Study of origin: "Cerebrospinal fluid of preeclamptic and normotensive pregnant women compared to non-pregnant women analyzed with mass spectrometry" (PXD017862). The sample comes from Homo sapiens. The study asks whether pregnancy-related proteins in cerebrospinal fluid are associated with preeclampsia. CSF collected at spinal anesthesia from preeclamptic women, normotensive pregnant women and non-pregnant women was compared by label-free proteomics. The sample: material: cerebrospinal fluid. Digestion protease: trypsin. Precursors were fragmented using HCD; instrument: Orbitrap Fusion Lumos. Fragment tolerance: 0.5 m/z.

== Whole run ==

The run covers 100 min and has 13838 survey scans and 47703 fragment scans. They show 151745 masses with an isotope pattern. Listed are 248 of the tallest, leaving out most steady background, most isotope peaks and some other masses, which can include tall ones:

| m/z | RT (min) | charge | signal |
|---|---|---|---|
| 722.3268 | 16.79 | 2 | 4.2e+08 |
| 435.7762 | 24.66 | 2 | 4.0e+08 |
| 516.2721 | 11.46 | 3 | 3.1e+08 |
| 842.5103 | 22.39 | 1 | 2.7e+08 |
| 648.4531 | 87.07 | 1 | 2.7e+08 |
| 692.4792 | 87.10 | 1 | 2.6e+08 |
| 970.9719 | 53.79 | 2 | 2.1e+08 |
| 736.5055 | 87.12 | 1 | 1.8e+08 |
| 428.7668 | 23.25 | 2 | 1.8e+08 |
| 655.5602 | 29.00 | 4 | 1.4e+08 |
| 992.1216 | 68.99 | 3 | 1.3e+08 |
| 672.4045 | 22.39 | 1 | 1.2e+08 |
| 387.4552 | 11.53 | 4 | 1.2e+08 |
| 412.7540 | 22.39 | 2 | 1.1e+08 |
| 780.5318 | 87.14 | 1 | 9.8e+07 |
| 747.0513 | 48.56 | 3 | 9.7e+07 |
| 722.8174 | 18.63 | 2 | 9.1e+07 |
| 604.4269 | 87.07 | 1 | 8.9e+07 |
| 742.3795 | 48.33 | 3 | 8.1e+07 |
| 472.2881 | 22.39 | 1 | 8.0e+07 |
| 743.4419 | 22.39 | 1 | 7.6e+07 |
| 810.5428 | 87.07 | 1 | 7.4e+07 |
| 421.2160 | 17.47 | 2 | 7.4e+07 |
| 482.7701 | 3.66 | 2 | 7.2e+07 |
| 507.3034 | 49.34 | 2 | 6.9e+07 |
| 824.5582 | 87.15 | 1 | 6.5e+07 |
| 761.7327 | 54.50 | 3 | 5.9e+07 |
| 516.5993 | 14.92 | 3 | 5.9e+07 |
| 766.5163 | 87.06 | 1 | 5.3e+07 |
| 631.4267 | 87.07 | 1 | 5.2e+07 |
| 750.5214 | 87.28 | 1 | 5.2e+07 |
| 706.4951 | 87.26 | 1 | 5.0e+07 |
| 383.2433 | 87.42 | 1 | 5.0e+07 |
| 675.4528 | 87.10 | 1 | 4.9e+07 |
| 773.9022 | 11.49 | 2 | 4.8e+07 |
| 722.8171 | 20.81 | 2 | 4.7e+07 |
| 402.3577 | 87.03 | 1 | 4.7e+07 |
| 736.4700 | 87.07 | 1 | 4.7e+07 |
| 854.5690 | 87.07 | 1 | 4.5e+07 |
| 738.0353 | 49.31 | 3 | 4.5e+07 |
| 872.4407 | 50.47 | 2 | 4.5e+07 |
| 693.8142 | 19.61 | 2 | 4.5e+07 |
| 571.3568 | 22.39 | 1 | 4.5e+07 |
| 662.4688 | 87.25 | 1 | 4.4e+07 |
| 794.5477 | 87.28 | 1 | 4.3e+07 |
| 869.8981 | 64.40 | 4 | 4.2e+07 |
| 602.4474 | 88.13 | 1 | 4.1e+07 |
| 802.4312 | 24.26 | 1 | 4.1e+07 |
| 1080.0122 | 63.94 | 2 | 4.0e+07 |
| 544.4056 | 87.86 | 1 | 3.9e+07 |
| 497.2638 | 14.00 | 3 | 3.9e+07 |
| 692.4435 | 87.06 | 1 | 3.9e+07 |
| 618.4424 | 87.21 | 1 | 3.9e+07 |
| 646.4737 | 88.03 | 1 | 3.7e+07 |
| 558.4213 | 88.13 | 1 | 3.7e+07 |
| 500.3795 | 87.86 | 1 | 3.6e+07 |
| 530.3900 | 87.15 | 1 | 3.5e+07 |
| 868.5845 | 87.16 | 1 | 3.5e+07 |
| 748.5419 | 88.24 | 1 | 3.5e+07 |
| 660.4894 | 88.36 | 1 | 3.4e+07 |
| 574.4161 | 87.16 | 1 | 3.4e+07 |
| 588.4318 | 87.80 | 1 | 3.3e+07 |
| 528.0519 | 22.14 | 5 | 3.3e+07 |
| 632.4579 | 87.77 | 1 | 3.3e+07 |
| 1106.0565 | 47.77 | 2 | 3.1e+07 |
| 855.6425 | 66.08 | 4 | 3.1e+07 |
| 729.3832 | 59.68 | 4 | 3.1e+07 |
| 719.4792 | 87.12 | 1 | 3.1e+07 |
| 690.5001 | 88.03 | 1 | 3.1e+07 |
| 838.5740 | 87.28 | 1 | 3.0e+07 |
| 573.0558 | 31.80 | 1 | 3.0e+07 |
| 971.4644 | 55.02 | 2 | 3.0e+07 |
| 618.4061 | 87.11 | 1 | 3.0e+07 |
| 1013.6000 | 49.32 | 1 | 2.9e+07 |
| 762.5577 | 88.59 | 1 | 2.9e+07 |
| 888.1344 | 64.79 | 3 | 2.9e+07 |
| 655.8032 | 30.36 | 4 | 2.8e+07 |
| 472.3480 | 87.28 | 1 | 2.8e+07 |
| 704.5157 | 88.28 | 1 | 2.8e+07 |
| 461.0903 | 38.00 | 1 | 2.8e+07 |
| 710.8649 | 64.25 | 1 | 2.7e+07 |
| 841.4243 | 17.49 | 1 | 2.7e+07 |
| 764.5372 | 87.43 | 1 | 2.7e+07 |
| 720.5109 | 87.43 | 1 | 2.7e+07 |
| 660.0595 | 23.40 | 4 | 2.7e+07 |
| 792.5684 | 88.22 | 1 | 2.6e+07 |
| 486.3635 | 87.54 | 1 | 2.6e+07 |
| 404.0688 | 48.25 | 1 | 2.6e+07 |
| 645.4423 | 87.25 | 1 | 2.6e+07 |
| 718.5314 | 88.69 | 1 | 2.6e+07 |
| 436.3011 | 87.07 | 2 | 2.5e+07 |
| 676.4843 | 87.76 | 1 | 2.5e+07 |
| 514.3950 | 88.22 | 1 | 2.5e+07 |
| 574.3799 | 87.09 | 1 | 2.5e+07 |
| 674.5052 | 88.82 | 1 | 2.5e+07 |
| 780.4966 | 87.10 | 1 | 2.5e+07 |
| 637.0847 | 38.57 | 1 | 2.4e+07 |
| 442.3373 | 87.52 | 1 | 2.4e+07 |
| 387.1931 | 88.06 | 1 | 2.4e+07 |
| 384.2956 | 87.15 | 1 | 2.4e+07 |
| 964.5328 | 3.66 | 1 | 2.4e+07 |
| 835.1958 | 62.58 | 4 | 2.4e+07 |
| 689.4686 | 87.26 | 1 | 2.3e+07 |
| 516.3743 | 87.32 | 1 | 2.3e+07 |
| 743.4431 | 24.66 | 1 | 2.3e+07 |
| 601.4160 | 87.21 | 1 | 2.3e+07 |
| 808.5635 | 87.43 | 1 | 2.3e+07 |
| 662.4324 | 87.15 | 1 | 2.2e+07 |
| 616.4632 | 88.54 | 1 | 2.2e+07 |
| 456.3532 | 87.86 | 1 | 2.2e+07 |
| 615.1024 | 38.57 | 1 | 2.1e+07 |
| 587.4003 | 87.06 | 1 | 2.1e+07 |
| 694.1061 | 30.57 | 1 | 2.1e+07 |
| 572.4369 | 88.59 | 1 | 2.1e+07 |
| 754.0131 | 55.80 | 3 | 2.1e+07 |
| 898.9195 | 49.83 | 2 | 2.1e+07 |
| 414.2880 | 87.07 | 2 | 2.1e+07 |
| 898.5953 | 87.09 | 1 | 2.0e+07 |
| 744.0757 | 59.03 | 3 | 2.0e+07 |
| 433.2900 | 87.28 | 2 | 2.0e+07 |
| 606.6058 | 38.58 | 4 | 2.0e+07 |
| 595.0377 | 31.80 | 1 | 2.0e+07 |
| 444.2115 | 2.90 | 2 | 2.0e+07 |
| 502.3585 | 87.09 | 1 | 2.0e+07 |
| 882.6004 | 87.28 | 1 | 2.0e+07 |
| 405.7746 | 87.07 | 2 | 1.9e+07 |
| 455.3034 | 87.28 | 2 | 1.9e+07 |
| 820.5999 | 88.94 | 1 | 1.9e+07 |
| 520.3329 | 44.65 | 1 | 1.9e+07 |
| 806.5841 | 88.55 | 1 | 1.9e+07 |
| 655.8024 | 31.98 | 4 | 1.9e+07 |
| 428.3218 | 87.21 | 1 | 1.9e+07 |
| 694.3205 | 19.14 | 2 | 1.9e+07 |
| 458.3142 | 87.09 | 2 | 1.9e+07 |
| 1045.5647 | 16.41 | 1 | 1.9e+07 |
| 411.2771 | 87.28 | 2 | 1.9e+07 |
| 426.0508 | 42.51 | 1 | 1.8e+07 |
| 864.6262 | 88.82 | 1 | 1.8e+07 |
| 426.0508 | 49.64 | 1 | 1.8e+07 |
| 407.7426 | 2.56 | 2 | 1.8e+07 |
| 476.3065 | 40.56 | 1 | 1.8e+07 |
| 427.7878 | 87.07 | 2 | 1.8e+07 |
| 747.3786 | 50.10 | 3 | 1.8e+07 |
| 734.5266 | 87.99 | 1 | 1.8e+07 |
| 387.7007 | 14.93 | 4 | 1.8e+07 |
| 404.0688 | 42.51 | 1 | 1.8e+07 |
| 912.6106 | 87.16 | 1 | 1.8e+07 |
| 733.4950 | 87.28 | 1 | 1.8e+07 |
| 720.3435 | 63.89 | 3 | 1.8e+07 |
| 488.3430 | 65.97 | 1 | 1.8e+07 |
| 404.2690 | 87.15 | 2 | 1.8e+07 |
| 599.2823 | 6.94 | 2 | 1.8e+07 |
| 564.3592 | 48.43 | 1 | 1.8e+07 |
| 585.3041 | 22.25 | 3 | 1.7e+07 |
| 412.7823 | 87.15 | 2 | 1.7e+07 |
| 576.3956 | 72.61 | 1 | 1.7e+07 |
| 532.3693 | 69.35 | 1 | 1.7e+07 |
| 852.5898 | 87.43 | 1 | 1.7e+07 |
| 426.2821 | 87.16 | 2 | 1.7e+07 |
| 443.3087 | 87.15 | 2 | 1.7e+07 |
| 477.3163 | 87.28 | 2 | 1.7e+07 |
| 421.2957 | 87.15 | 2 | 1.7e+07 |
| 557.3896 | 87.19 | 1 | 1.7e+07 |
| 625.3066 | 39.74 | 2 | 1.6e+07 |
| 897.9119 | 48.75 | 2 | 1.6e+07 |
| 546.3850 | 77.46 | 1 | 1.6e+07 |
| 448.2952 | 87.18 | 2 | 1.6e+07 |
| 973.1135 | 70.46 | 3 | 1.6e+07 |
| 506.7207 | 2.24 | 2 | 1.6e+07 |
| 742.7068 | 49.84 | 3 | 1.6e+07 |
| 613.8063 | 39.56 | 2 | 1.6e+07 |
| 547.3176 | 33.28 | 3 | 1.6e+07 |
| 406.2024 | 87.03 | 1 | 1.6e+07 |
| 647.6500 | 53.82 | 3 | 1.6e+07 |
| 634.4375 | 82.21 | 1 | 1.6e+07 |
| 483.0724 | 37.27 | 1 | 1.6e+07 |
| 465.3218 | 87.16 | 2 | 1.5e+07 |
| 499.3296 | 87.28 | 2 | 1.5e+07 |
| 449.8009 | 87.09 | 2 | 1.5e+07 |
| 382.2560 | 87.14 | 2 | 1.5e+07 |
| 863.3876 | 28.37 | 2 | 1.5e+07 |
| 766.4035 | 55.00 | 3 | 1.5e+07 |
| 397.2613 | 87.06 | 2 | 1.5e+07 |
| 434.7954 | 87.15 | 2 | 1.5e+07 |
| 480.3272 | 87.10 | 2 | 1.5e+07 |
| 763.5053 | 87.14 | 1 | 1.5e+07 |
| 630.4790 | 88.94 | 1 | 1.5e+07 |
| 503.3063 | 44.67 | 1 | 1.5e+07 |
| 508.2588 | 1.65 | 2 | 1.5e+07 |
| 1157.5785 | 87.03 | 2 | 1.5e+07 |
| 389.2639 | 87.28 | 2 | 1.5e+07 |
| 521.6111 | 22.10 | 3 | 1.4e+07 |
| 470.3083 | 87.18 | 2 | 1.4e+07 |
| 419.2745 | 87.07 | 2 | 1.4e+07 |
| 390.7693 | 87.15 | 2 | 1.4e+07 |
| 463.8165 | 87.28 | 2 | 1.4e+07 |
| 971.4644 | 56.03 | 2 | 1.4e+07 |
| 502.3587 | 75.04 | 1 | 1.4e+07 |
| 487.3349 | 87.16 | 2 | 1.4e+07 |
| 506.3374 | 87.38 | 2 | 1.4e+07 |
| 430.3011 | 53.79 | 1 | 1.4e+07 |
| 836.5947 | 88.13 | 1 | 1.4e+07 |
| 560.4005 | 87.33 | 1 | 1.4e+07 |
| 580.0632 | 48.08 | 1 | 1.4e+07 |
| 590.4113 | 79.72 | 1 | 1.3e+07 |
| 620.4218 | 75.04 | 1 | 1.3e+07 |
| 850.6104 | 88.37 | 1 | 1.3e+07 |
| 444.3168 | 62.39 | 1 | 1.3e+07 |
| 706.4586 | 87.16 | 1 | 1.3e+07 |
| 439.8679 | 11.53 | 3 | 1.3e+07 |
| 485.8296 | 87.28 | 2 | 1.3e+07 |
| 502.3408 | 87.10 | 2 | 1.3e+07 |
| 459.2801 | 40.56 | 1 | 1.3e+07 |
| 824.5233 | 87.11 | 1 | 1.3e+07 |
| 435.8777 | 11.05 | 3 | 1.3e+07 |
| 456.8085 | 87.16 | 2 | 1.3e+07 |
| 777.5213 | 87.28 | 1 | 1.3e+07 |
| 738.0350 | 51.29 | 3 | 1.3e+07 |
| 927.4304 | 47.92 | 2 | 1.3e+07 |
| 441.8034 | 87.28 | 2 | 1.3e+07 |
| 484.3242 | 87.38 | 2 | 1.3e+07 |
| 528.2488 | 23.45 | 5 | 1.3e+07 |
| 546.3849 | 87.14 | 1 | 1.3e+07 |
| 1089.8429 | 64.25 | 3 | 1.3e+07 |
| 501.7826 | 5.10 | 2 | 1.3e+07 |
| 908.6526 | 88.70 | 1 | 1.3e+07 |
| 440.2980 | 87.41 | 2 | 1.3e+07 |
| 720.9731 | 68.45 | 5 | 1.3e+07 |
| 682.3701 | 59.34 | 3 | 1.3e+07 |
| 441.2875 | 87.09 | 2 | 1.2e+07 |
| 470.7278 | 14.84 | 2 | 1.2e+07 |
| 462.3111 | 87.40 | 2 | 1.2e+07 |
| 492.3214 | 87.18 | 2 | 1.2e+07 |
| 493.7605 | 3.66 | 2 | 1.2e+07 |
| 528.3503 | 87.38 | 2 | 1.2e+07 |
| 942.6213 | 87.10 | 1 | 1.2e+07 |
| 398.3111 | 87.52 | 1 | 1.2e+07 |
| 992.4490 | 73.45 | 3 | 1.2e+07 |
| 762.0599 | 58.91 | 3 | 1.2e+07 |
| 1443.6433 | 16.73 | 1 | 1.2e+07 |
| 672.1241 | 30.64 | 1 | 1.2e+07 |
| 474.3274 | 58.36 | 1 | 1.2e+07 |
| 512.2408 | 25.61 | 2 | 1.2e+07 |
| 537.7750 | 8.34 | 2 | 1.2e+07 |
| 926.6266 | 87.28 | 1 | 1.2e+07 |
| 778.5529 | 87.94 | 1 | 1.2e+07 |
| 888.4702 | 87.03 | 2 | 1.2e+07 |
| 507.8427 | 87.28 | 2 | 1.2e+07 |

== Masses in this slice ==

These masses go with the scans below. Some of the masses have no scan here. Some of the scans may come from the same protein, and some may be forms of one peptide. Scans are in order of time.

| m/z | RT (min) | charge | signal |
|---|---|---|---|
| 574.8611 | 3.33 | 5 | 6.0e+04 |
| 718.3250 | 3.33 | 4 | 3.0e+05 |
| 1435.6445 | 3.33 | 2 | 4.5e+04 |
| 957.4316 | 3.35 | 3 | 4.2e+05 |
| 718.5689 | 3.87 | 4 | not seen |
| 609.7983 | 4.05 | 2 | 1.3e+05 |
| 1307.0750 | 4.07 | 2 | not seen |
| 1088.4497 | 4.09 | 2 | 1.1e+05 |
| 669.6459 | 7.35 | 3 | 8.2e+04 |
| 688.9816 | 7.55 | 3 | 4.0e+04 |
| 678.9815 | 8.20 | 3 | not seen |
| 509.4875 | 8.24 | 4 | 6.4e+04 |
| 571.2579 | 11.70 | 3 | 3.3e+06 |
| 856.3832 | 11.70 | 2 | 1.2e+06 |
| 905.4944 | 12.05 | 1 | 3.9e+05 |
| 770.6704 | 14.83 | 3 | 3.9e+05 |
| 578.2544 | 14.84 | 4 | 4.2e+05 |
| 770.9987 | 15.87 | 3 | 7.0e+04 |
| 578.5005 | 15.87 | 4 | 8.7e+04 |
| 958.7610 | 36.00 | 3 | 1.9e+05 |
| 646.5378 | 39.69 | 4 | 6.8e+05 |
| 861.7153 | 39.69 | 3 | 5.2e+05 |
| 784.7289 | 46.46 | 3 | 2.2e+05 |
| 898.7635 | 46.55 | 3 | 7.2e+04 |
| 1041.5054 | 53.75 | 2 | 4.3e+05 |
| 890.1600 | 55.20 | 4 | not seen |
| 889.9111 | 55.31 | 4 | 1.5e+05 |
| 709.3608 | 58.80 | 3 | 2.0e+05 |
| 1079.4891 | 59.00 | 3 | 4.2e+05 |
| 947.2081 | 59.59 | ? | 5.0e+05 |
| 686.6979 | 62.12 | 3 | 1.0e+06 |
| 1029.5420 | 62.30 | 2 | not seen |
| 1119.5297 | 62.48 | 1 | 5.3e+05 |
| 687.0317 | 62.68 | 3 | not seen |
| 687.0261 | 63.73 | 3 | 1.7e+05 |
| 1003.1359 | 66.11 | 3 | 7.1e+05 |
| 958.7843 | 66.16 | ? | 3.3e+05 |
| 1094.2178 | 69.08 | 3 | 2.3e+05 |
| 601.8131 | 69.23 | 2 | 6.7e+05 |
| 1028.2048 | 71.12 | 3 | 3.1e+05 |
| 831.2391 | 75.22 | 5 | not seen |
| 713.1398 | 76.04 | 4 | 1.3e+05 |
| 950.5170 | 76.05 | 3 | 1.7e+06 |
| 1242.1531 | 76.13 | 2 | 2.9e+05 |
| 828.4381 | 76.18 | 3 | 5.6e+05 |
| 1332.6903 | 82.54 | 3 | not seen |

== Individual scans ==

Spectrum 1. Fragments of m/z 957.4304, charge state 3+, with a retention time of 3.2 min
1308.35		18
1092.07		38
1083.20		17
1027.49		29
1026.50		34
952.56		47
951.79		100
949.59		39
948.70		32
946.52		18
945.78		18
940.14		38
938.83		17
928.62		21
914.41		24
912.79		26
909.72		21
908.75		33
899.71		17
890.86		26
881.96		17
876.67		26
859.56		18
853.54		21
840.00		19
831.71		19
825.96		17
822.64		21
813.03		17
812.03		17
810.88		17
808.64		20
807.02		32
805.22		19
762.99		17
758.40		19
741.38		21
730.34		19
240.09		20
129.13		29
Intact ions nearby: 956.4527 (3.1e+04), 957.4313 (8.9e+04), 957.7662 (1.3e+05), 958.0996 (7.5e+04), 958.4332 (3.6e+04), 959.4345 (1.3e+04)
Labelled peaks:
951.79 precursor-H2O+++
1026.50 y9+
890.86 y16++
240.09 b2-H2O+
758.40 b7-H2O+
840.00 y15++
762.99 b21+++
899.71 b25+++
Potential peptides:
- EKSSQESGEETGSQENHPQESKGQPR - toss-up

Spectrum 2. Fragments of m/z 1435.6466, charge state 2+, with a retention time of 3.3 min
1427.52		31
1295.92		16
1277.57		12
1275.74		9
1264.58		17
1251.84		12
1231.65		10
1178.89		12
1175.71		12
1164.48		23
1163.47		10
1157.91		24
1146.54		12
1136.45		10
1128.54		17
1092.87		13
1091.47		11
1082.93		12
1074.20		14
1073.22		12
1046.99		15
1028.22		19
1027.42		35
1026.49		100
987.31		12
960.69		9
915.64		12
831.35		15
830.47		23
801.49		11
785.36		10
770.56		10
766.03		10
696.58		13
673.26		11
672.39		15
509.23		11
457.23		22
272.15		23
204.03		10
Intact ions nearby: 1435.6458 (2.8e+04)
Labelled peaks:
1026.49 y9+
1027.42 y9+ 13C
1427.52 precursor-NH3++
272.15 y2+
1164.48 a11+
457.23 y4+
672.39 y6+
1277.57 y11+
1146.54 y10-NH3+
801.49 y7+
1091.47 b10+
1163.47 y10+
Potential peptides:
- EKSSQESGEETGSQENHPQESKGQPR - very likely

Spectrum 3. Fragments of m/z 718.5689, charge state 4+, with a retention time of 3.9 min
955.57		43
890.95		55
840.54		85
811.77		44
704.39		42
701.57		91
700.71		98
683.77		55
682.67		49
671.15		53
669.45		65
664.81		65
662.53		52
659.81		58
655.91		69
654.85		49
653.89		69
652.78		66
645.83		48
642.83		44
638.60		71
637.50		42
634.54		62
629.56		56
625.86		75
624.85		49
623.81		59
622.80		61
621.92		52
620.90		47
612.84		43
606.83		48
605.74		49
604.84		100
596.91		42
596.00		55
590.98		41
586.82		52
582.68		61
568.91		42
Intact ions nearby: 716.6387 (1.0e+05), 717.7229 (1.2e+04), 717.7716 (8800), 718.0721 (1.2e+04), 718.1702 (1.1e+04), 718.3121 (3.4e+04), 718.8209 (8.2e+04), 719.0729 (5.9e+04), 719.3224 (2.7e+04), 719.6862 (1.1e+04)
Labelled peaks:
840.54 y15++
890.95 y16++
955.57 y17++
Potential peptides:
- EKSSQESGEETGSQENHPQ(deam)ESKGQPR - long shot
- EKSSQESGEETGSQENHPQESKGQ(deam)PR - long shot
- EKSSQESGEETGSQEN(deam)HPQESKGQPR - long shot
The site of the modification is ambiguous.

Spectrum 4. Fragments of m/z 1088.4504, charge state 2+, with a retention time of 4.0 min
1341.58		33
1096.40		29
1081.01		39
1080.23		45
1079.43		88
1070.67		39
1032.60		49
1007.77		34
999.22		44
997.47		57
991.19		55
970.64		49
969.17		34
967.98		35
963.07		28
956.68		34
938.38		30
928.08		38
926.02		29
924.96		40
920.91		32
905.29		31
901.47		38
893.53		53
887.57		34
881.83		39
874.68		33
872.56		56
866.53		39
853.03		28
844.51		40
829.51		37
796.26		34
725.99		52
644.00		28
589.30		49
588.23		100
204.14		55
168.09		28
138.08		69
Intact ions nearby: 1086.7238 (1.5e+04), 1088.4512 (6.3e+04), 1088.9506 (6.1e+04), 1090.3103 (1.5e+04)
Labelled peaks: no ion series assigned
Potential peptides: no confident match

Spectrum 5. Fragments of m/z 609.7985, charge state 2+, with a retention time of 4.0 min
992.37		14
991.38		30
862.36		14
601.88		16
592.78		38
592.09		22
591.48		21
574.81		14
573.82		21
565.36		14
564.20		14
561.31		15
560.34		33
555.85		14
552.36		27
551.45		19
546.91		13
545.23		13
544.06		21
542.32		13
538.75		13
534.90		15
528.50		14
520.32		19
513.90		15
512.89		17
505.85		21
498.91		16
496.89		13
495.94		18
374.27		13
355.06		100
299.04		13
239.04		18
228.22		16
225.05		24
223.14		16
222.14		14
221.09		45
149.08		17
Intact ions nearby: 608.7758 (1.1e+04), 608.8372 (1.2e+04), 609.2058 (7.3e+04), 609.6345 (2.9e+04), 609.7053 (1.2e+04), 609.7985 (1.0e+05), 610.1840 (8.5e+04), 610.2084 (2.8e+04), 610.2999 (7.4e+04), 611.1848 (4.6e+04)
Labelled peaks:
560.34 y9++
991.38 y8+
228.22 b2+
992.37 y8+ 13C
862.36 y7+
374.27 y3+
Potential peptides:
- VQENQMDKAR - very likely

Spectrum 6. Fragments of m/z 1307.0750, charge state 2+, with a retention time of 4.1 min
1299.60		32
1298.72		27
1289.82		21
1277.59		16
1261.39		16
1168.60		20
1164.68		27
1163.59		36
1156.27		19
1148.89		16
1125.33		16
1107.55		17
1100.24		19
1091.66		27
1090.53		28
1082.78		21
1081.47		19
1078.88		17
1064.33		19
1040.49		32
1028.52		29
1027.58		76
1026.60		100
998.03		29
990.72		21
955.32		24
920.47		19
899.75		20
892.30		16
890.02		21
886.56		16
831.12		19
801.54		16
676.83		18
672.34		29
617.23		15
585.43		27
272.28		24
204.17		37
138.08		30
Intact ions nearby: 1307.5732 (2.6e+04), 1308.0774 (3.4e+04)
Compared with scan 2, this peptide measures about 257.14 Da lighter. The peaks in common include that scan's y2+, y6+, y7+, y9+, y10+ and y11+.
Labelled peaks:
1026.60 y9+
1027.58 y9+ 13C
1163.59 y10+
672.34 y6+
585.43 y5+
1164.68 y10+ 13C
272.28 y2+
955.32 y17++
1082.78 y20-H2O++
831.12 y15-H2O++
1156.27 y21++
1107.55 b21++
801.54 y7+
1277.59 y11+
Potential peptides:
- SSQESGEETGSQENHPQESKGQPR - near certain

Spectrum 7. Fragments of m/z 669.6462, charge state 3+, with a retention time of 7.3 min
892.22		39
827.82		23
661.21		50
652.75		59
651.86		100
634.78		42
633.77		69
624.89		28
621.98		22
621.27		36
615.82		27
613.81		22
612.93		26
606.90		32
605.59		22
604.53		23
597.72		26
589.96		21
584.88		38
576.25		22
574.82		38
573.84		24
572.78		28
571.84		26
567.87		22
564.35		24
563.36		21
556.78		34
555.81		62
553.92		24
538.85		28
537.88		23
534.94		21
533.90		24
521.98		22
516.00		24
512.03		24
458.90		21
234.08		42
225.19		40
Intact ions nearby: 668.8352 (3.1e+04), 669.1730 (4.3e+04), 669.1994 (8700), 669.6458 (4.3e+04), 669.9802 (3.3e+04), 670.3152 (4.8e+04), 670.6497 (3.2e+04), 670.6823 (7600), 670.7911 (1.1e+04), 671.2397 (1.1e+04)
Labelled peaks:
225.19 b2+
892.22 y16++
827.82 y15++
563.36 y5+
Potential peptides:
- SHKSYSCQVTHEGSTVEK - toss-up

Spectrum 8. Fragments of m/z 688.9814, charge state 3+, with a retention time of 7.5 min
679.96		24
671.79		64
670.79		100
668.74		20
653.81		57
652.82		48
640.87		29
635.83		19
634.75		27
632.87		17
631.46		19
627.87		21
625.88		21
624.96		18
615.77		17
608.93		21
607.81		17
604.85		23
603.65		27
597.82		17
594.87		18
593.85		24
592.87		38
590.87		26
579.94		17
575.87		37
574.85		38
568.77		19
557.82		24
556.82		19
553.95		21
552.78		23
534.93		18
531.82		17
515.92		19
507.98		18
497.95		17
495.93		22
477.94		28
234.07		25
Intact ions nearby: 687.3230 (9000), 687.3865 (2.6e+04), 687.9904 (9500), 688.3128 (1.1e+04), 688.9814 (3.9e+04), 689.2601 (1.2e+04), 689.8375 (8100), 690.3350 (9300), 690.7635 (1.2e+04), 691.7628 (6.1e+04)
Labelled peaks: no ion series assigned
Potential peptides: unidentified

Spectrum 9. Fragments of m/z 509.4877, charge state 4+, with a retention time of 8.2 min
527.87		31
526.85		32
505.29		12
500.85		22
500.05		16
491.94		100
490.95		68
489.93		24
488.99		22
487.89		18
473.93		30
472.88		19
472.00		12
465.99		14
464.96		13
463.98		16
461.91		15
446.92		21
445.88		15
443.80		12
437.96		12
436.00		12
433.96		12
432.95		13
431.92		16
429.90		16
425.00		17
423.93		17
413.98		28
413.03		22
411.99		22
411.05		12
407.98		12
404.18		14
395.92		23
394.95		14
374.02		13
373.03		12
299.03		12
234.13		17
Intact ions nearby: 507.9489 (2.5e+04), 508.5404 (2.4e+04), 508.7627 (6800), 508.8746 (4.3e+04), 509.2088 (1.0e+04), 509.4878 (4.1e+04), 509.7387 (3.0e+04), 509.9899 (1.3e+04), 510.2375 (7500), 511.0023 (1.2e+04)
Labelled peaks: no ion series assigned
Potential peptides: unassigned

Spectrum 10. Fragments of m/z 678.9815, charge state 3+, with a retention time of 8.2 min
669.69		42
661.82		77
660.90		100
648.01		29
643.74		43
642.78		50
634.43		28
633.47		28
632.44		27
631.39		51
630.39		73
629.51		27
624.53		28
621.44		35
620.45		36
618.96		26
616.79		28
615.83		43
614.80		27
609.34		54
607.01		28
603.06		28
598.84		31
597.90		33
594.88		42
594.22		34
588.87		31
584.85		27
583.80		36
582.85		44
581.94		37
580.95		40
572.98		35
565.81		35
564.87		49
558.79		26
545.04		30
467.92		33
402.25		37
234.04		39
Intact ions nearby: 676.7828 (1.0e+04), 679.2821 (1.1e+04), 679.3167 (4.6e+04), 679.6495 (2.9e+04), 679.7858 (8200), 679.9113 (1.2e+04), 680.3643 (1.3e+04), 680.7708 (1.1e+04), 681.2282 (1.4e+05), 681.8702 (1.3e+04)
Labelled peaks: no ion series assigned
Potential peptides: unknown

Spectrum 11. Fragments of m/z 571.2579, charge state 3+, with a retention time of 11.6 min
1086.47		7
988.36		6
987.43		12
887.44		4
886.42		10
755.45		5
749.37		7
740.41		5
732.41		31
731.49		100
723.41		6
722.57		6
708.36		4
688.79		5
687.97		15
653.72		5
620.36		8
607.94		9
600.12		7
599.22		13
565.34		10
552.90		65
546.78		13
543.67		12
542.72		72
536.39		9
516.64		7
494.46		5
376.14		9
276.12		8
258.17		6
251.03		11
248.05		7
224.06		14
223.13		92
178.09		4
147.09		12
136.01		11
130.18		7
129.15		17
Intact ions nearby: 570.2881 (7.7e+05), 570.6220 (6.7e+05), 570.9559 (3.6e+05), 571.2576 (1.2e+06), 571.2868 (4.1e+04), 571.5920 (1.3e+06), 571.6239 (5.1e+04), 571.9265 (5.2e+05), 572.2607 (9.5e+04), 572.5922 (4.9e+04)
Labelled peaks:
731.49 y13++
223.13 a2+
542.72 y14+++
129.15 y1-H2O+
687.97 y12++
599.22 y11-NH3++ or y11-H2O++
546.78 b9++
987.43 y9+
147.09 y1+
136.01 Y immonium
251.03 b2+
886.42 y8+
565.34 precursor-H2O+++
536.39 y14-H2O+++
607.94 y11++
620.36 y6+
276.12 y2+
749.37 y7+
1086.47 y10+
988.36 y9+ 13C
258.17 y2-H2O+
494.46 y9++
887.44 y8+ 13C
Potential peptides:
- SYSC(cam)QVTHEGSTVEK - near certain

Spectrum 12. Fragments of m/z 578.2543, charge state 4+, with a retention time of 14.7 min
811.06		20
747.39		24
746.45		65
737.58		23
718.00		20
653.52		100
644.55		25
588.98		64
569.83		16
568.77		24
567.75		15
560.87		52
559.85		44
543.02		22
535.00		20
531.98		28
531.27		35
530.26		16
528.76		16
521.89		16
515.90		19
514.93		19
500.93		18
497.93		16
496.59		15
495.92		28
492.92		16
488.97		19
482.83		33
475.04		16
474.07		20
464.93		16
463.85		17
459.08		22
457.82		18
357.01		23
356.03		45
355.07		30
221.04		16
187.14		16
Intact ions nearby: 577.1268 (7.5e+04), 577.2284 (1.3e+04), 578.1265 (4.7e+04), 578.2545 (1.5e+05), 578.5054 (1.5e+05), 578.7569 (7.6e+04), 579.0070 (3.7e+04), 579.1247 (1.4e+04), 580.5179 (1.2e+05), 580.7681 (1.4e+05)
Labelled peaks:
653.52 y11++
746.45 y13++
588.98 y10++
560.87 b5+
531.27 y9++
543.02 b5-H2O+
459.08 y3+
718.00 y12++
811.06 y14++
474.07 b4+
497.93 y13+++
567.75 b10++
Potential peptides:
- SQEESEEGEEDATSEVDKRR - near certain

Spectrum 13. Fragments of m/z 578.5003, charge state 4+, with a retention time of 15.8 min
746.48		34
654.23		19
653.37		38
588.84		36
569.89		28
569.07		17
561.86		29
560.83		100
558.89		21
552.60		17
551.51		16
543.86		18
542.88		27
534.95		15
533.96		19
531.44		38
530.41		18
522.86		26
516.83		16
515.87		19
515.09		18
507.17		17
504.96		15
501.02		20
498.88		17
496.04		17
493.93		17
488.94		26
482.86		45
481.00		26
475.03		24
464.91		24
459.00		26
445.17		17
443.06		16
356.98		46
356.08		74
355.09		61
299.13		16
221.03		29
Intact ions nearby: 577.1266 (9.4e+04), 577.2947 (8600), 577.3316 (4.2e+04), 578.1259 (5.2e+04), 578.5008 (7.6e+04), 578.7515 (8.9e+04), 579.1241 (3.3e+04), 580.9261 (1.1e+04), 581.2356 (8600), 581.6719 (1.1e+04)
Compared with scan 12, this peptide measures about 0.98 Da heavier. Shared peaks include that scan's y3+, y10++, y11++ and y13++.
Labelled peaks:
653.37 y11++
588.84 y10++
746.48 y13++
459.00 y3+
475.03 b4+
445.17 y7++
Potential peptides:
- SQ(deam)EESEEGEEDATSEVDKRR - very likely

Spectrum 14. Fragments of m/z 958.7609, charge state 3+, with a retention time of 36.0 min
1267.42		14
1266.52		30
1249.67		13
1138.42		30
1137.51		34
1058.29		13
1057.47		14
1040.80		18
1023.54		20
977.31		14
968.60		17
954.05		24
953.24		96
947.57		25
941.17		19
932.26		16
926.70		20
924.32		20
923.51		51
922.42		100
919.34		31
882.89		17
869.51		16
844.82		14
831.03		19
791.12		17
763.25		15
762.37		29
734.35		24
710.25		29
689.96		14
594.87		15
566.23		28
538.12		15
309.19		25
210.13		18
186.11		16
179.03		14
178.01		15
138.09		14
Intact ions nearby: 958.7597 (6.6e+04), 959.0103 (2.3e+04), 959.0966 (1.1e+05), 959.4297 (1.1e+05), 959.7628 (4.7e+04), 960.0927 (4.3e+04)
Labelled peaks:
922.42 y8+
923.51 y8+ 13C
1137.51 y10+
1266.52 y11+
1138.42 y10+ 13C
762.37 b7+
710.25 y6+
566.23 b5+
947.57 b9+
309.19 b3+
734.35 a7+
926.70 b17++ or y25+++
1023.54 y9+
869.51 b16++
763.25 b7+ 13C
538.12 y4+
1267.42 y11+ 13C
977.31 b18++
Potential peptides:
- PPNPC(cam)PVGKTDDGC(cam)LENTPDTAEFSR - very likely

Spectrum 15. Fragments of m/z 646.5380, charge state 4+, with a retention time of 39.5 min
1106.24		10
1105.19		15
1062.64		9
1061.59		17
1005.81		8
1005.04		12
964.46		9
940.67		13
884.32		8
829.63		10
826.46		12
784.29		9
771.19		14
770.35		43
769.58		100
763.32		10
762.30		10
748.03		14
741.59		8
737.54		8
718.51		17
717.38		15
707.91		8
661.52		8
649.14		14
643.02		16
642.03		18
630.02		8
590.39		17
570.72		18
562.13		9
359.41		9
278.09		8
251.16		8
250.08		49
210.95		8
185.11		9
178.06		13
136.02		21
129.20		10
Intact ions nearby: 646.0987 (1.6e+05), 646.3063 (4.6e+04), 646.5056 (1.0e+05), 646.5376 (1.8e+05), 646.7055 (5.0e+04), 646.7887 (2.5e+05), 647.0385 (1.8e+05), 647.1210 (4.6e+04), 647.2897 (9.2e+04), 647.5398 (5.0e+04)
Labelled peaks:
769.58 y20+++
250.08 a2+
136.02 Y immonium
642.03 precursor-H2O++++
1061.59 y18++
1105.19 y19++
649.14 y5+
940.67 y16++
1005.04 y17++
826.46 y14++
762.30 y13++
562.13 y4+
964.46 y8+
278.09 b2+
884.32 y15++
707.91 y18+++
661.52 y11++
Potential peptides:
- NYPSLELDKMAHGYGEESEEER - near certain

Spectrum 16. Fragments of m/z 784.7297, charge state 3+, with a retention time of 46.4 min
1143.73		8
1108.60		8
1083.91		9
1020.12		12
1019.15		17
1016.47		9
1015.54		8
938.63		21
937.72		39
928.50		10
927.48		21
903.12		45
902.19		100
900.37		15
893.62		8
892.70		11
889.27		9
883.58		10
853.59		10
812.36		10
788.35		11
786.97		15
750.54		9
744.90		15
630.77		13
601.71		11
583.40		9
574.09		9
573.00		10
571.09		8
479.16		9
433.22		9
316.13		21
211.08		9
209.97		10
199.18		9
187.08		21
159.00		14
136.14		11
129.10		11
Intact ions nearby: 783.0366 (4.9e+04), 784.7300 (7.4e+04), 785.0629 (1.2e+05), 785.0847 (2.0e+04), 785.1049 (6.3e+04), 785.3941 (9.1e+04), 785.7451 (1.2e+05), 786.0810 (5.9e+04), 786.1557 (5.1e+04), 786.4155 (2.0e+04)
Labelled peaks:
902.19 y16++
937.72 y17++
316.13 b3+
187.08 b2+
1019.15 y18++
900.37 y8+
159.00 a2+
601.71 y16+++
136.14 Y immonium
853.59 y15++
1083.91 y19++
479.16 b4+
1015.54 y9+
571.09 y5+
1143.73 y10+
Potential peptides:
- DAQ(deam)YAPGYDKVKDISEVVTPR - near certain

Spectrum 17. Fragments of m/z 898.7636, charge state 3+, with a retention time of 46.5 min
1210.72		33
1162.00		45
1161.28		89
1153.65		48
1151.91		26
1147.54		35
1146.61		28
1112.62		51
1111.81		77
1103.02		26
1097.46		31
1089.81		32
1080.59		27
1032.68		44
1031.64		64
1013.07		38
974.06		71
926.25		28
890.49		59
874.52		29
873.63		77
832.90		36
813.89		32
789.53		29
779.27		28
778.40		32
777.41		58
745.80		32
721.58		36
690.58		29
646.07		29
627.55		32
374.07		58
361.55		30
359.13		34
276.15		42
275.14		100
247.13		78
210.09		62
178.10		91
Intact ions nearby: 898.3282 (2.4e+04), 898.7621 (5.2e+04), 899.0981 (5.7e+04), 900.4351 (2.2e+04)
Labelled peaks: no ion series assigned
Potential peptides: none found

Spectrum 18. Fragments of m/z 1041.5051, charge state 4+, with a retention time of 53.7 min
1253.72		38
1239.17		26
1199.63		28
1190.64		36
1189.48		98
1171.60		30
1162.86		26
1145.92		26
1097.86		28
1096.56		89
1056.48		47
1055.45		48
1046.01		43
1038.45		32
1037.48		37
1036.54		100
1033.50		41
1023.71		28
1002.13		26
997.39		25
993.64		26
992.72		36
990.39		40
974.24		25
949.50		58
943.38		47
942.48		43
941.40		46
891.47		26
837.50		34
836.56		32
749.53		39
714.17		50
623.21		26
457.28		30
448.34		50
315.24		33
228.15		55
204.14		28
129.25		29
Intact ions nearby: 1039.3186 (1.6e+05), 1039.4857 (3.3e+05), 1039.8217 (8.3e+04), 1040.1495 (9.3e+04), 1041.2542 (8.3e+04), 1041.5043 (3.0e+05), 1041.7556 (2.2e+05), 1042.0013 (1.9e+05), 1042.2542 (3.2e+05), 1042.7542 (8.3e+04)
Labelled peaks:
1036.54 y10+ or b19++
1189.48 y22++
1096.56 y20++
949.50 y9+
228.15 b2+
448.34 y4+
941.40 b8+
1046.01 y19++
749.53 y7+
836.56 y8+
129.25 y1-H2O+
1199.63 y11+
1145.92 y21++
623.21 b5-H2O+
1239.17 b34+++
Potential peptides:
- VQWKVDNALQSGNSQESVTEQ(deam)DSKDSTYSLSSTLTLSK with an M+1 precursor - likely
- VQWKVDN(deam)ALQSGNSQESVTEQ(deam)DSKDSTYSLSSTLTLSK - long shot

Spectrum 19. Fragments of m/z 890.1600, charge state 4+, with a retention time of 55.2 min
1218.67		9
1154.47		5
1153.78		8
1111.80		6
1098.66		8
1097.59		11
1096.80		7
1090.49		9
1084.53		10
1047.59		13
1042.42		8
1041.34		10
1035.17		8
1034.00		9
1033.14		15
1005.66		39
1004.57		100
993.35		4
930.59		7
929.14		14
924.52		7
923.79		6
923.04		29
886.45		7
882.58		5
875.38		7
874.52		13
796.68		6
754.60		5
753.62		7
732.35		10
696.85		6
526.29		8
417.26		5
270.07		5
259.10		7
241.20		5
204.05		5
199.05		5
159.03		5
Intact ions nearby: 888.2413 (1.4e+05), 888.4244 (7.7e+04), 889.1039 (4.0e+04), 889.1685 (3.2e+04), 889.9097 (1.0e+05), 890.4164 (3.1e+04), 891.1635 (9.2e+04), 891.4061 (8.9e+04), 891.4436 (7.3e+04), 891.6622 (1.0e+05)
Labelled peaks:
1004.57 y16++
923.04 y15++
1033.14 y17++
929.14 y23+++
874.52 y14++ or y22+++
732.35 y11++
1041.34 y26-H2O+++
1084.53 y27-H2O+++ or y27-NH3+++
1090.49 y27+++
526.29 y7++
1153.78 y19++
924.52 b17-H2O++
696.85 y10++
270.07 b3-H2O+
417.26 b4+
Potential peptides:
- ASEEEPEYGEEIKGYPGVQAPEDLEWERYR with an M+2 precursor - near certain

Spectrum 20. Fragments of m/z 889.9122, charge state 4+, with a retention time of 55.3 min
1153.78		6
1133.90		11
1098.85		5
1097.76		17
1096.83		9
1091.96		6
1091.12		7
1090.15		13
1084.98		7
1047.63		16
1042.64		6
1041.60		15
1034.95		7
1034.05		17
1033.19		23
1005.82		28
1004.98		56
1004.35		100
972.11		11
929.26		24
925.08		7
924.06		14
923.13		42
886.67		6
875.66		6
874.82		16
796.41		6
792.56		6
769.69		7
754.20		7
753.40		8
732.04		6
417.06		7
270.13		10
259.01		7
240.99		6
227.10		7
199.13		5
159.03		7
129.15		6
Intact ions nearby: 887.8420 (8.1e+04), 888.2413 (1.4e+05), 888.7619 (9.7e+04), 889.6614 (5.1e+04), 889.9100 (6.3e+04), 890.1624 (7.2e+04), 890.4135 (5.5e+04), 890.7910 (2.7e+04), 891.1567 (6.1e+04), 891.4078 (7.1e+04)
Labelled peaks:
1004.98 y16++
923.13 y15++
929.26 y23+++
1033.19 y17++
874.82 y22+++ or y14++
1090.15 y27+++
972.11 y24+++
270.13 b3-H2O+
1096.83 y18++
417.06 b4+
769.69 y19+++
1153.78 y19++
796.41 y12++
Potential peptides:
- ASEEEPEYGEEIKGYPGVQAPEDLEWERYR with an M+1 precursor - very likely

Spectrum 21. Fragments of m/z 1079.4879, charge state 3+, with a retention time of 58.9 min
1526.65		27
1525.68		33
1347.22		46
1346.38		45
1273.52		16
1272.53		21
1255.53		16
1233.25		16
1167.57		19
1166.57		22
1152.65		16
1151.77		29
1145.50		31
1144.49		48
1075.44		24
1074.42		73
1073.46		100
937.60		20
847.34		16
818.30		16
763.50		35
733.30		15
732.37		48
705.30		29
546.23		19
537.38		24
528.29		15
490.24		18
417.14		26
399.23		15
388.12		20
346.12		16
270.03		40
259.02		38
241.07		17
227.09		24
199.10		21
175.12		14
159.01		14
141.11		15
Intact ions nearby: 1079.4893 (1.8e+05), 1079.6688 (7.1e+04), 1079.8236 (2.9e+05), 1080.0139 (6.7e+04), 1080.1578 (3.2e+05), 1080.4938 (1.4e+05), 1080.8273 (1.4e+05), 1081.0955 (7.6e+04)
Labelled peaks:
1073.46 y8+
1074.42 y8+ 13C
1144.49 y9+
732.37 y5+
1346.38 y23++
270.03 b3-H2O+
763.50 y13++
1525.68 y13+
1145.50 y9+ 13C
1151.77 y20++
1526.65 y13+ 13C
417.14 b4+
537.38 y8++
1272.53 y10+
937.60 y16++
546.23 b5+
490.24 y3+
1233.25 y21++
1255.53 y10-NH3+
1273.52 y10+ 13C
847.34 y6+
733.30 y5+ 13C
141.11 b2-H2O+
175.12 y1+
Potential peptides:
- ASEEEPEYGEEIKGYPGVQAPEDLEWER - near certain

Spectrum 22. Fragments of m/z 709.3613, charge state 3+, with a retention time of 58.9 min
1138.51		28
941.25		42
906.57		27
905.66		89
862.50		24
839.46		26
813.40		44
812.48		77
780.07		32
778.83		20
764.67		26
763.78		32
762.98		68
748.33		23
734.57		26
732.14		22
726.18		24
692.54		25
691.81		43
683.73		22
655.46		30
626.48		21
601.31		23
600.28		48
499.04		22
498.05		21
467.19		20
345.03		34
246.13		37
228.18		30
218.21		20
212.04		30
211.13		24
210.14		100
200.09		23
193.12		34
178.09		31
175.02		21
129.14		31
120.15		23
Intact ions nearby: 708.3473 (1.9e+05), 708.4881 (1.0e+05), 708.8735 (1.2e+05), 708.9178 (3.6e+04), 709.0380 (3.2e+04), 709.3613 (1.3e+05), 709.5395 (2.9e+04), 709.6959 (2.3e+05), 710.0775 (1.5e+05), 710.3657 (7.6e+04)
Labelled peaks:
905.66 y15++
812.48 y13++ or b15++
762.98 y12++
600.28 y5+
941.25 y16++
246.13 b3+
129.14 y1-H2O+
1138.51 y9+
200.09 y2-H2O+
120.15 F immonium
601.31 y5+ 13C
626.48 y10++
218.21 y2+
Potential peptides:
- SGTASVVC(cam)LLNNFYPREAK - near certain

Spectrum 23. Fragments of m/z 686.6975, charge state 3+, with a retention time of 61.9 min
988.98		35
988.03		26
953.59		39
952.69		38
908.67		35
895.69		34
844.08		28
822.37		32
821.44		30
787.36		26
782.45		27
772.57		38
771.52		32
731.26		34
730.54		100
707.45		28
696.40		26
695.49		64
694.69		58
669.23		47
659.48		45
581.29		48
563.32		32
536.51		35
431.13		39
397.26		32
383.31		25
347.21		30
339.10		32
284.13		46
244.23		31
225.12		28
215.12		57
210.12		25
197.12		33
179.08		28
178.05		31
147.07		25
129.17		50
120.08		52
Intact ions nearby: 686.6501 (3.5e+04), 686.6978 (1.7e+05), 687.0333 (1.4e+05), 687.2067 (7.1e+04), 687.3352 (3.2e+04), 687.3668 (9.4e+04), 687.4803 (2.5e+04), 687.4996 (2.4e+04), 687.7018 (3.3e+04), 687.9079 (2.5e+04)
Labelled peaks:
730.54 y13++
694.69 y12++
215.12 a2+
129.17 y1-H2O+
659.48 y11++
536.51 y9++
908.67 y16++
563.32 y15+++
347.21 y3+
225.12 b2-H2O+
844.08 y15++
787.36 y14++
147.07 y1+
Potential peptides:
- ELENLAAMDLELQKIAEK - near certain

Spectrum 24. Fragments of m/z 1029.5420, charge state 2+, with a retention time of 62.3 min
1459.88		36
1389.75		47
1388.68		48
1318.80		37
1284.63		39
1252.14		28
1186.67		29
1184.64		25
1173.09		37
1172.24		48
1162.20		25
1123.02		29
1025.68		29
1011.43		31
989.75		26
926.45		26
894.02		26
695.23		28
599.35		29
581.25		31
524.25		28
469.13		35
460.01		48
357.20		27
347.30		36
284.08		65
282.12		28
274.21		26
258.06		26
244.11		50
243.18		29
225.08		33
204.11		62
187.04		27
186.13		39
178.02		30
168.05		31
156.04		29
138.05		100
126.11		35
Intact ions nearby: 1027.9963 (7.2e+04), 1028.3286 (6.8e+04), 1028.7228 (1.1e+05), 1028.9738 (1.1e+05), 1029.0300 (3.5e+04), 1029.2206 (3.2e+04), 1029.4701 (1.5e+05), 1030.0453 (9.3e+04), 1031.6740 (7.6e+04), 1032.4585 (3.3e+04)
Labelled peaks:
1388.68 y12+
1389.75 y12+ 13C
347.30 y3+
1459.88 y13+
469.13 b4-NH3+
225.08 b2-H2O+
581.25 b5-H2O+
599.35 b5+
243.18 b2+
1186.67 y10+
695.23 y12++
258.06 y2-H2O+
Potential peptides:
- ELENLAAMDLELQKIAEK - very likely

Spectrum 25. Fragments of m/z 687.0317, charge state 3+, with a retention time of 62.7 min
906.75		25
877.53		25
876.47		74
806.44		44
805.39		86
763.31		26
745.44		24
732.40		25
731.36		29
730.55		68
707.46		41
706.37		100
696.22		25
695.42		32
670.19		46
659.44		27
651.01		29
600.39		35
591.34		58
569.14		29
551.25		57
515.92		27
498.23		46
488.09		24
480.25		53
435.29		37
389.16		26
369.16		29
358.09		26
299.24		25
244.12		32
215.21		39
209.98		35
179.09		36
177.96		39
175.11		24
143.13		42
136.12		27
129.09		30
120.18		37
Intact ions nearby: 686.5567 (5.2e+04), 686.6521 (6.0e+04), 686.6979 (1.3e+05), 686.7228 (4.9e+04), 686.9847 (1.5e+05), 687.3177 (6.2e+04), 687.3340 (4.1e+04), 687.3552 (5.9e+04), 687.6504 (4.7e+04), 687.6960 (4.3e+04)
Labelled peaks: no ion series assigned
Potential peptides: no peptide assigned

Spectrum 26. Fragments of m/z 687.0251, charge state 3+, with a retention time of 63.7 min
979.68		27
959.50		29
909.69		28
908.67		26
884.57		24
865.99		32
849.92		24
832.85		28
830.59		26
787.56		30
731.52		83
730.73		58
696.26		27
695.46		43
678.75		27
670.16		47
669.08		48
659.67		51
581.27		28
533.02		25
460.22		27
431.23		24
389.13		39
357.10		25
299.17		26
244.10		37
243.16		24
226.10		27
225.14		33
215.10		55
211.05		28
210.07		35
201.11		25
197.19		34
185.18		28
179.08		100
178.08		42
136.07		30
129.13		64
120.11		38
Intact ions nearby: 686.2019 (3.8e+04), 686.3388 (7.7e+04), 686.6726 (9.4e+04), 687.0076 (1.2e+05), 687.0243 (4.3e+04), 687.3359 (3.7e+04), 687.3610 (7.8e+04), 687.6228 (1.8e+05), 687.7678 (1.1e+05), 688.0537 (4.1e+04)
Compared with scan 23, this peptide measures about 0.98 Da heavier. Recurring here: that scan's y11++, y13++ and y14++.
Labelled peaks:
129.13 y1-H2O+
730.73 y13++
215.10 a2+
659.67 y11++
695.46 y12++
225.14 b2-H2O+
787.56 y14++
959.50 y8+
581.27 b5-H2O+
460.22 y4+
830.59 y7+
243.16 b2+
Potential peptides:
- ELENLAAMDLELQ(deam)KIAEK - very likely

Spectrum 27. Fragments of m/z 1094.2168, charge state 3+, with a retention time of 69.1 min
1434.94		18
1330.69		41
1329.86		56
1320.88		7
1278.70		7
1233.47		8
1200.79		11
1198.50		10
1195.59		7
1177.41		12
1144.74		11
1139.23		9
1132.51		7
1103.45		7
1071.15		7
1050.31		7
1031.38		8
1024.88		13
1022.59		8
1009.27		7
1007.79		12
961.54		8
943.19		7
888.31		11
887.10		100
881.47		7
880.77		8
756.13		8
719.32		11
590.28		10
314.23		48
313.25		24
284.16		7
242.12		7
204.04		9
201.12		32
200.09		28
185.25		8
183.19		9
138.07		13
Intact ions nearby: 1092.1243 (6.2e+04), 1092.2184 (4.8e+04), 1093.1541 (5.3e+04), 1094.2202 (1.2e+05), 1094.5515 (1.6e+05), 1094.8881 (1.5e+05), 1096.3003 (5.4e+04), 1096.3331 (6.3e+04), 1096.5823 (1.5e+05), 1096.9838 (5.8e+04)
Labelled peaks:
887.10 y25+++
1329.86 y25++
201.12 y2-NH3+
200.09 b2+
313.25 b3+
1434.94 y27++
1007.79 y19++
1177.41 y11+
719.32 y7+ or b7+
590.28 y6+
183.19 b2-NH3+
943.19 y18++
1320.88 y25-H2O++
1132.51 b21++
Potential peptides:
- AQLVPLPPSTYVEFTVSGTDC(cam)VAKEATEAAK with an M+1 precursor - long shot
- AQ(deam)LVPLPPSTYVEFTVSGTDC(cam)VAKEATEAAK - long shot
Deamidation and a 13C precursor both add about 1 Da.

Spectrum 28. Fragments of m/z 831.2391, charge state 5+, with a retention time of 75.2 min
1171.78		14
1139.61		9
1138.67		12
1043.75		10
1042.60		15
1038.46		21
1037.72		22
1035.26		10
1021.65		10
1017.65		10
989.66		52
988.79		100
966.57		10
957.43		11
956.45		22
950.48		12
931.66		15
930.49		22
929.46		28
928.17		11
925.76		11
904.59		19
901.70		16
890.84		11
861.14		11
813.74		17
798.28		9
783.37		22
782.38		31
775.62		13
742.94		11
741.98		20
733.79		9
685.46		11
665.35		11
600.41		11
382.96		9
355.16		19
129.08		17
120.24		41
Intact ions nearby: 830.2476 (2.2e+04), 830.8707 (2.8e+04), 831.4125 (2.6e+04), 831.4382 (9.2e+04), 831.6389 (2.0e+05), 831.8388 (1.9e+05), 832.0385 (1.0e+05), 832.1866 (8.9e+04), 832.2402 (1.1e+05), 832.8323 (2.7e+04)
Labelled peaks:
988.79 y27+++
120.24 F immonium
782.38 b8+
929.46 b9+
956.45 y26+++
1037.72 y28+++ or b30-H2O+++
813.74 y22+++
129.08 a1+ or y1-H2O+
1042.60 b10+ or b19++
1171.78 b11-H2O+
1138.67 y9+
600.41 y5+
665.35 b7-H2O+
1035.26 y19++
1139.61 y9+ 13C
Potential peptides:
- RTVAAPSVFIFPPSDEQLKSGTASVVCLLNNFYPREAK - very likely

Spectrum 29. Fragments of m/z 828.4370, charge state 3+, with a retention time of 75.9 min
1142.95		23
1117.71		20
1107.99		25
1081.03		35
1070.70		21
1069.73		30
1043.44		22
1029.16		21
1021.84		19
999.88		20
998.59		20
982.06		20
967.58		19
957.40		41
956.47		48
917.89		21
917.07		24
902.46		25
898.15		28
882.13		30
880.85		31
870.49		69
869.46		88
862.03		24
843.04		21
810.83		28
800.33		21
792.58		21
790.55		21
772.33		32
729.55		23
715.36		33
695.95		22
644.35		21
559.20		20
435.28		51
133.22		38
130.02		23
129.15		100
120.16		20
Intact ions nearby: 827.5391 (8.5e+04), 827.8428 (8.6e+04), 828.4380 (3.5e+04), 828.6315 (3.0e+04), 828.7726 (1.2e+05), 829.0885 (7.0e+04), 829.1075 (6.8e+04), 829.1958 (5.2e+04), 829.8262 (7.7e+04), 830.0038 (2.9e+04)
Labelled peaks:
869.46 y9+
435.28 y9++
956.47 y10+
715.36 y7+
772.33 y8+
792.58 y17++
843.04 y18++
998.59 b22++
559.20 y5+
Potential peptides:
- VTASDPLDTLGSEGALSPGGVASLLR - very likely

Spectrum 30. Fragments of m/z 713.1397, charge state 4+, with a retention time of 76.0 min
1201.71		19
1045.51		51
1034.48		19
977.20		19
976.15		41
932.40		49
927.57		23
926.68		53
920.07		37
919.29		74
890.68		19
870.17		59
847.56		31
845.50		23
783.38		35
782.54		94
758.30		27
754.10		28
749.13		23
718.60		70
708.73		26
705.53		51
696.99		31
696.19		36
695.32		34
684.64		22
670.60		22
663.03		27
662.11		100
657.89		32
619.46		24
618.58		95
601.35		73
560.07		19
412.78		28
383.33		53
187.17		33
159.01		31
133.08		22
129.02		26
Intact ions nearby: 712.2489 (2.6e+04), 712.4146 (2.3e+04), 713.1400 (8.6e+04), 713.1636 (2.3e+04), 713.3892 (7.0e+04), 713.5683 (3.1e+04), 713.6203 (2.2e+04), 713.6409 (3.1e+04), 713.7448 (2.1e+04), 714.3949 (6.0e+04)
Labelled peaks:
662.11 y13++
618.58 y12++
782.54 y16++
919.29 y19++
718.60 y14++
754.10 y15++
708.73 precursor-H2O++++
684.64 y21+++ or b7+
890.68 y18++
Potential peptides:
- VTASDPLDTLGSEGALSPGGVASLLRLPR - very likely

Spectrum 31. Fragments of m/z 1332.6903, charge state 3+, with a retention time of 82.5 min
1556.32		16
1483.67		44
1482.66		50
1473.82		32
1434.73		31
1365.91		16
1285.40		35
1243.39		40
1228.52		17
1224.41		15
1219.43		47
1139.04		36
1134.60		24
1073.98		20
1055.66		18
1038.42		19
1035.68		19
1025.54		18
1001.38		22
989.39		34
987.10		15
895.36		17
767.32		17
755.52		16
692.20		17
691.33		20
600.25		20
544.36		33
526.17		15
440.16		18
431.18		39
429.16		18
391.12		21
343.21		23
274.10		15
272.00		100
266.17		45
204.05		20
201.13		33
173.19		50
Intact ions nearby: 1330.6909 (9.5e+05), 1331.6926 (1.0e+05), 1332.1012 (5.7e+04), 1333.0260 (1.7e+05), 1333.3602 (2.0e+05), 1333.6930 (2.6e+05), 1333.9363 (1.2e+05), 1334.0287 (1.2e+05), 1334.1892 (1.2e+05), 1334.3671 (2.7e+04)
Labelled peaks:
272.00 b3+
1482.66 y27++
173.19 a2+
1219.43 y22++
201.13 b2+
343.21 b4+
600.25 y5+
440.16 b5+
755.52 b8-H2O+
Potential peptides:
- TVAAPSVFIFPPSDEQLKSGTASVVCLLNNFYPREAK - toss-up

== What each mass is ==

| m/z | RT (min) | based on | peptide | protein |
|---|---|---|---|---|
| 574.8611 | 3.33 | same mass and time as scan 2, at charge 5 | EKSSQESGEETGSQENHPQESKGQPR | CHGB |
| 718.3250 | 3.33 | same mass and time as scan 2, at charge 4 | EKSSQESGEETGSQENHPQESKGQPR | CHGB |
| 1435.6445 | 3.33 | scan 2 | EKSSQESGEETGSQENHPQESKGQPR | CHGB |
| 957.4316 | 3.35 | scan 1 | EKSSQESGEETGSQENHPQESKGQPR (uncertain) | CHGB, if the peptide is right |
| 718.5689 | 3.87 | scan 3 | EKSSQESGEETGSQENHPQ(deam)ESKGQPR (only a guess) | CHGB, if the peptide is right |
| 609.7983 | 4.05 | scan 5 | VQENQMDKAR | CHGB |
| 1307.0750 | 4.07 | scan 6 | SSQESGEETGSQENHPQESKGQPR | CHGB |
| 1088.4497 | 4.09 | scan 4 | unlabelled | - |
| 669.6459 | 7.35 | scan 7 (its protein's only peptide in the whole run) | SHKSYSCQVTHEGSTVEK (only a guess) | IGLC3, if the peptide is right (rests on one peptide) |
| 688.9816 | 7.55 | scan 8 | unlabelled | - |
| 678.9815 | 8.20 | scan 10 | unlabelled | - |
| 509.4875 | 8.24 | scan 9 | unlabelled | - |
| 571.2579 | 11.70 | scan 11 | SYSC(cam)QVTHEGSTVEK | IGLC2 (or a close relative) |
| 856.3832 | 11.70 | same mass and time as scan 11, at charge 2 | SYSC(cam)QVTHEGSTVEK | IGLC2 (or a close relative) |
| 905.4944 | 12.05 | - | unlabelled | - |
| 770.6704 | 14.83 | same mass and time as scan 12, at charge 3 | SQEESEEGEEDATSEVDKRR | CHGB |
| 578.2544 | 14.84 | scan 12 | SQEESEEGEEDATSEVDKRR | CHGB |
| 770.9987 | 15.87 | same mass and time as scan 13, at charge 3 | SQ(deam)EESEEGEEDATSEVDKRR | CHGB |
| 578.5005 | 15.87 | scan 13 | SQ(deam)EESEEGEEDATSEVDKRR | CHGB |
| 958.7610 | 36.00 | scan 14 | PPNPC(cam)PVGKTDDGC(cam)LENTPDTAEFSR | a variant or close relative of SCG5 |
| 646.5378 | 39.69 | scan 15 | NYPSLELDKMAHGYGEESEEER | CHGB |
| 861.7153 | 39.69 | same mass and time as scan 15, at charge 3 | NYPSLELDKMAHGYGEESEEER | CHGB |
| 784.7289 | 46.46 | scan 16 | DAQ(deam)YAPGYDKVKDISEVVTPR | CFB |
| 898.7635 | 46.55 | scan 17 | unlabelled | - |
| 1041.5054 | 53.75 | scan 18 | VQWKVDNALQSGNSQESVTEQ(deam)DSKDSTYSLSSTLTLSK with an M+1 precursor (modification uncertain) | IGKC (or a close relative) |
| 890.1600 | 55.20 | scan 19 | ASEEEPEYGEEIKGYPGVQAPEDLEWERYR with an M+2 precursor | CHGB |
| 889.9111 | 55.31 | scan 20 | ASEEEPEYGEEIKGYPGVQAPEDLEWERYR with an M+1 precursor | CHGB |
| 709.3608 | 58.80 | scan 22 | SGTASVVC(cam)LLNNFYPREAK | IGKC (or a close relative) |
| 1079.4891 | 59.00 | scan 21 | ASEEEPEYGEEIKGYPGVQAPEDLEWER | CHGB |
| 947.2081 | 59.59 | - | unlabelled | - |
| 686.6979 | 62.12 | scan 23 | ELENLAAMDLELQKIAEK | CHGB |
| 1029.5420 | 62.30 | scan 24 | ELENLAAMDLELQKIAEK | CHGB |
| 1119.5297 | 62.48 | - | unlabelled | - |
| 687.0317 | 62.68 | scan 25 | unlabelled | - |
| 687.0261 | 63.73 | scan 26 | ELENLAAMDLELQ(deam)KIAEK | CHGB |
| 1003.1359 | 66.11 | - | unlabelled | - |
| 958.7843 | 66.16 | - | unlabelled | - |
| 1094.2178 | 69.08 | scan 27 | AQLVPLPPSTYVEFTVSGTDC(cam)VAKEATEAAK with an M+1 precursor (only a guess) | AHSG, if the peptide is right |
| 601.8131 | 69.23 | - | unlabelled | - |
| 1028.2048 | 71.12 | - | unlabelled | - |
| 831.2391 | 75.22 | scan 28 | RTVAAPSVFIFPPSDEQLKSGTASVVCLLNNFYPREAK | IGKC |
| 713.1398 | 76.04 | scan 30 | VTASDPLDTLGSEGALSPGGVASLLRLPR | C4A (or a close relative) |
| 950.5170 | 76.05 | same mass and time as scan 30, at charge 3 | VTASDPLDTLGSEGALSPGGVASLLRLPR | C4A (or a close relative) |
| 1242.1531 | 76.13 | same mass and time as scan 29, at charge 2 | VTASDPLDTLGSEGALSPGGVASLLR | C4A (or a close relative) |
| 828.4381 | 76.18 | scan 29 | VTASDPLDTLGSEGALSPGGVASLLR | C4A (or a close relative) |
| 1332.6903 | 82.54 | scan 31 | TVAAPSVFIFPPSDEQLKSGTASVVCLLNNFYPREAK (uncertain) | IGKC (or a close relative), if the peptide is right |

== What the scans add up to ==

- Scans 2, 5, 6, 12, 13, 15, 19, 20, 21, 23, 24 and 26: 8 peptides of Secretogranin-1 (CHGB, P05060). These scans cover residues 233-278, 334-363, 388-409, 448-457 and 655-672 of its 677 residues. Scans 1 and 3 may belong here too.
- Scans 18, 22 and 28: 3 peptides of Immunoglobulin kappa constant (IGKC, P01834). These scans cover residues 1-76 of its 107 residues. 2 of the peptides could also come from a close relative. Scan 31 may belong here too.
- Scans 29 and 30: 2 peptides of Complement C4-A (C4A, P0C0L4). These scans cover residues 980-1008 of its 1744 residues. Each could also come from a close relative.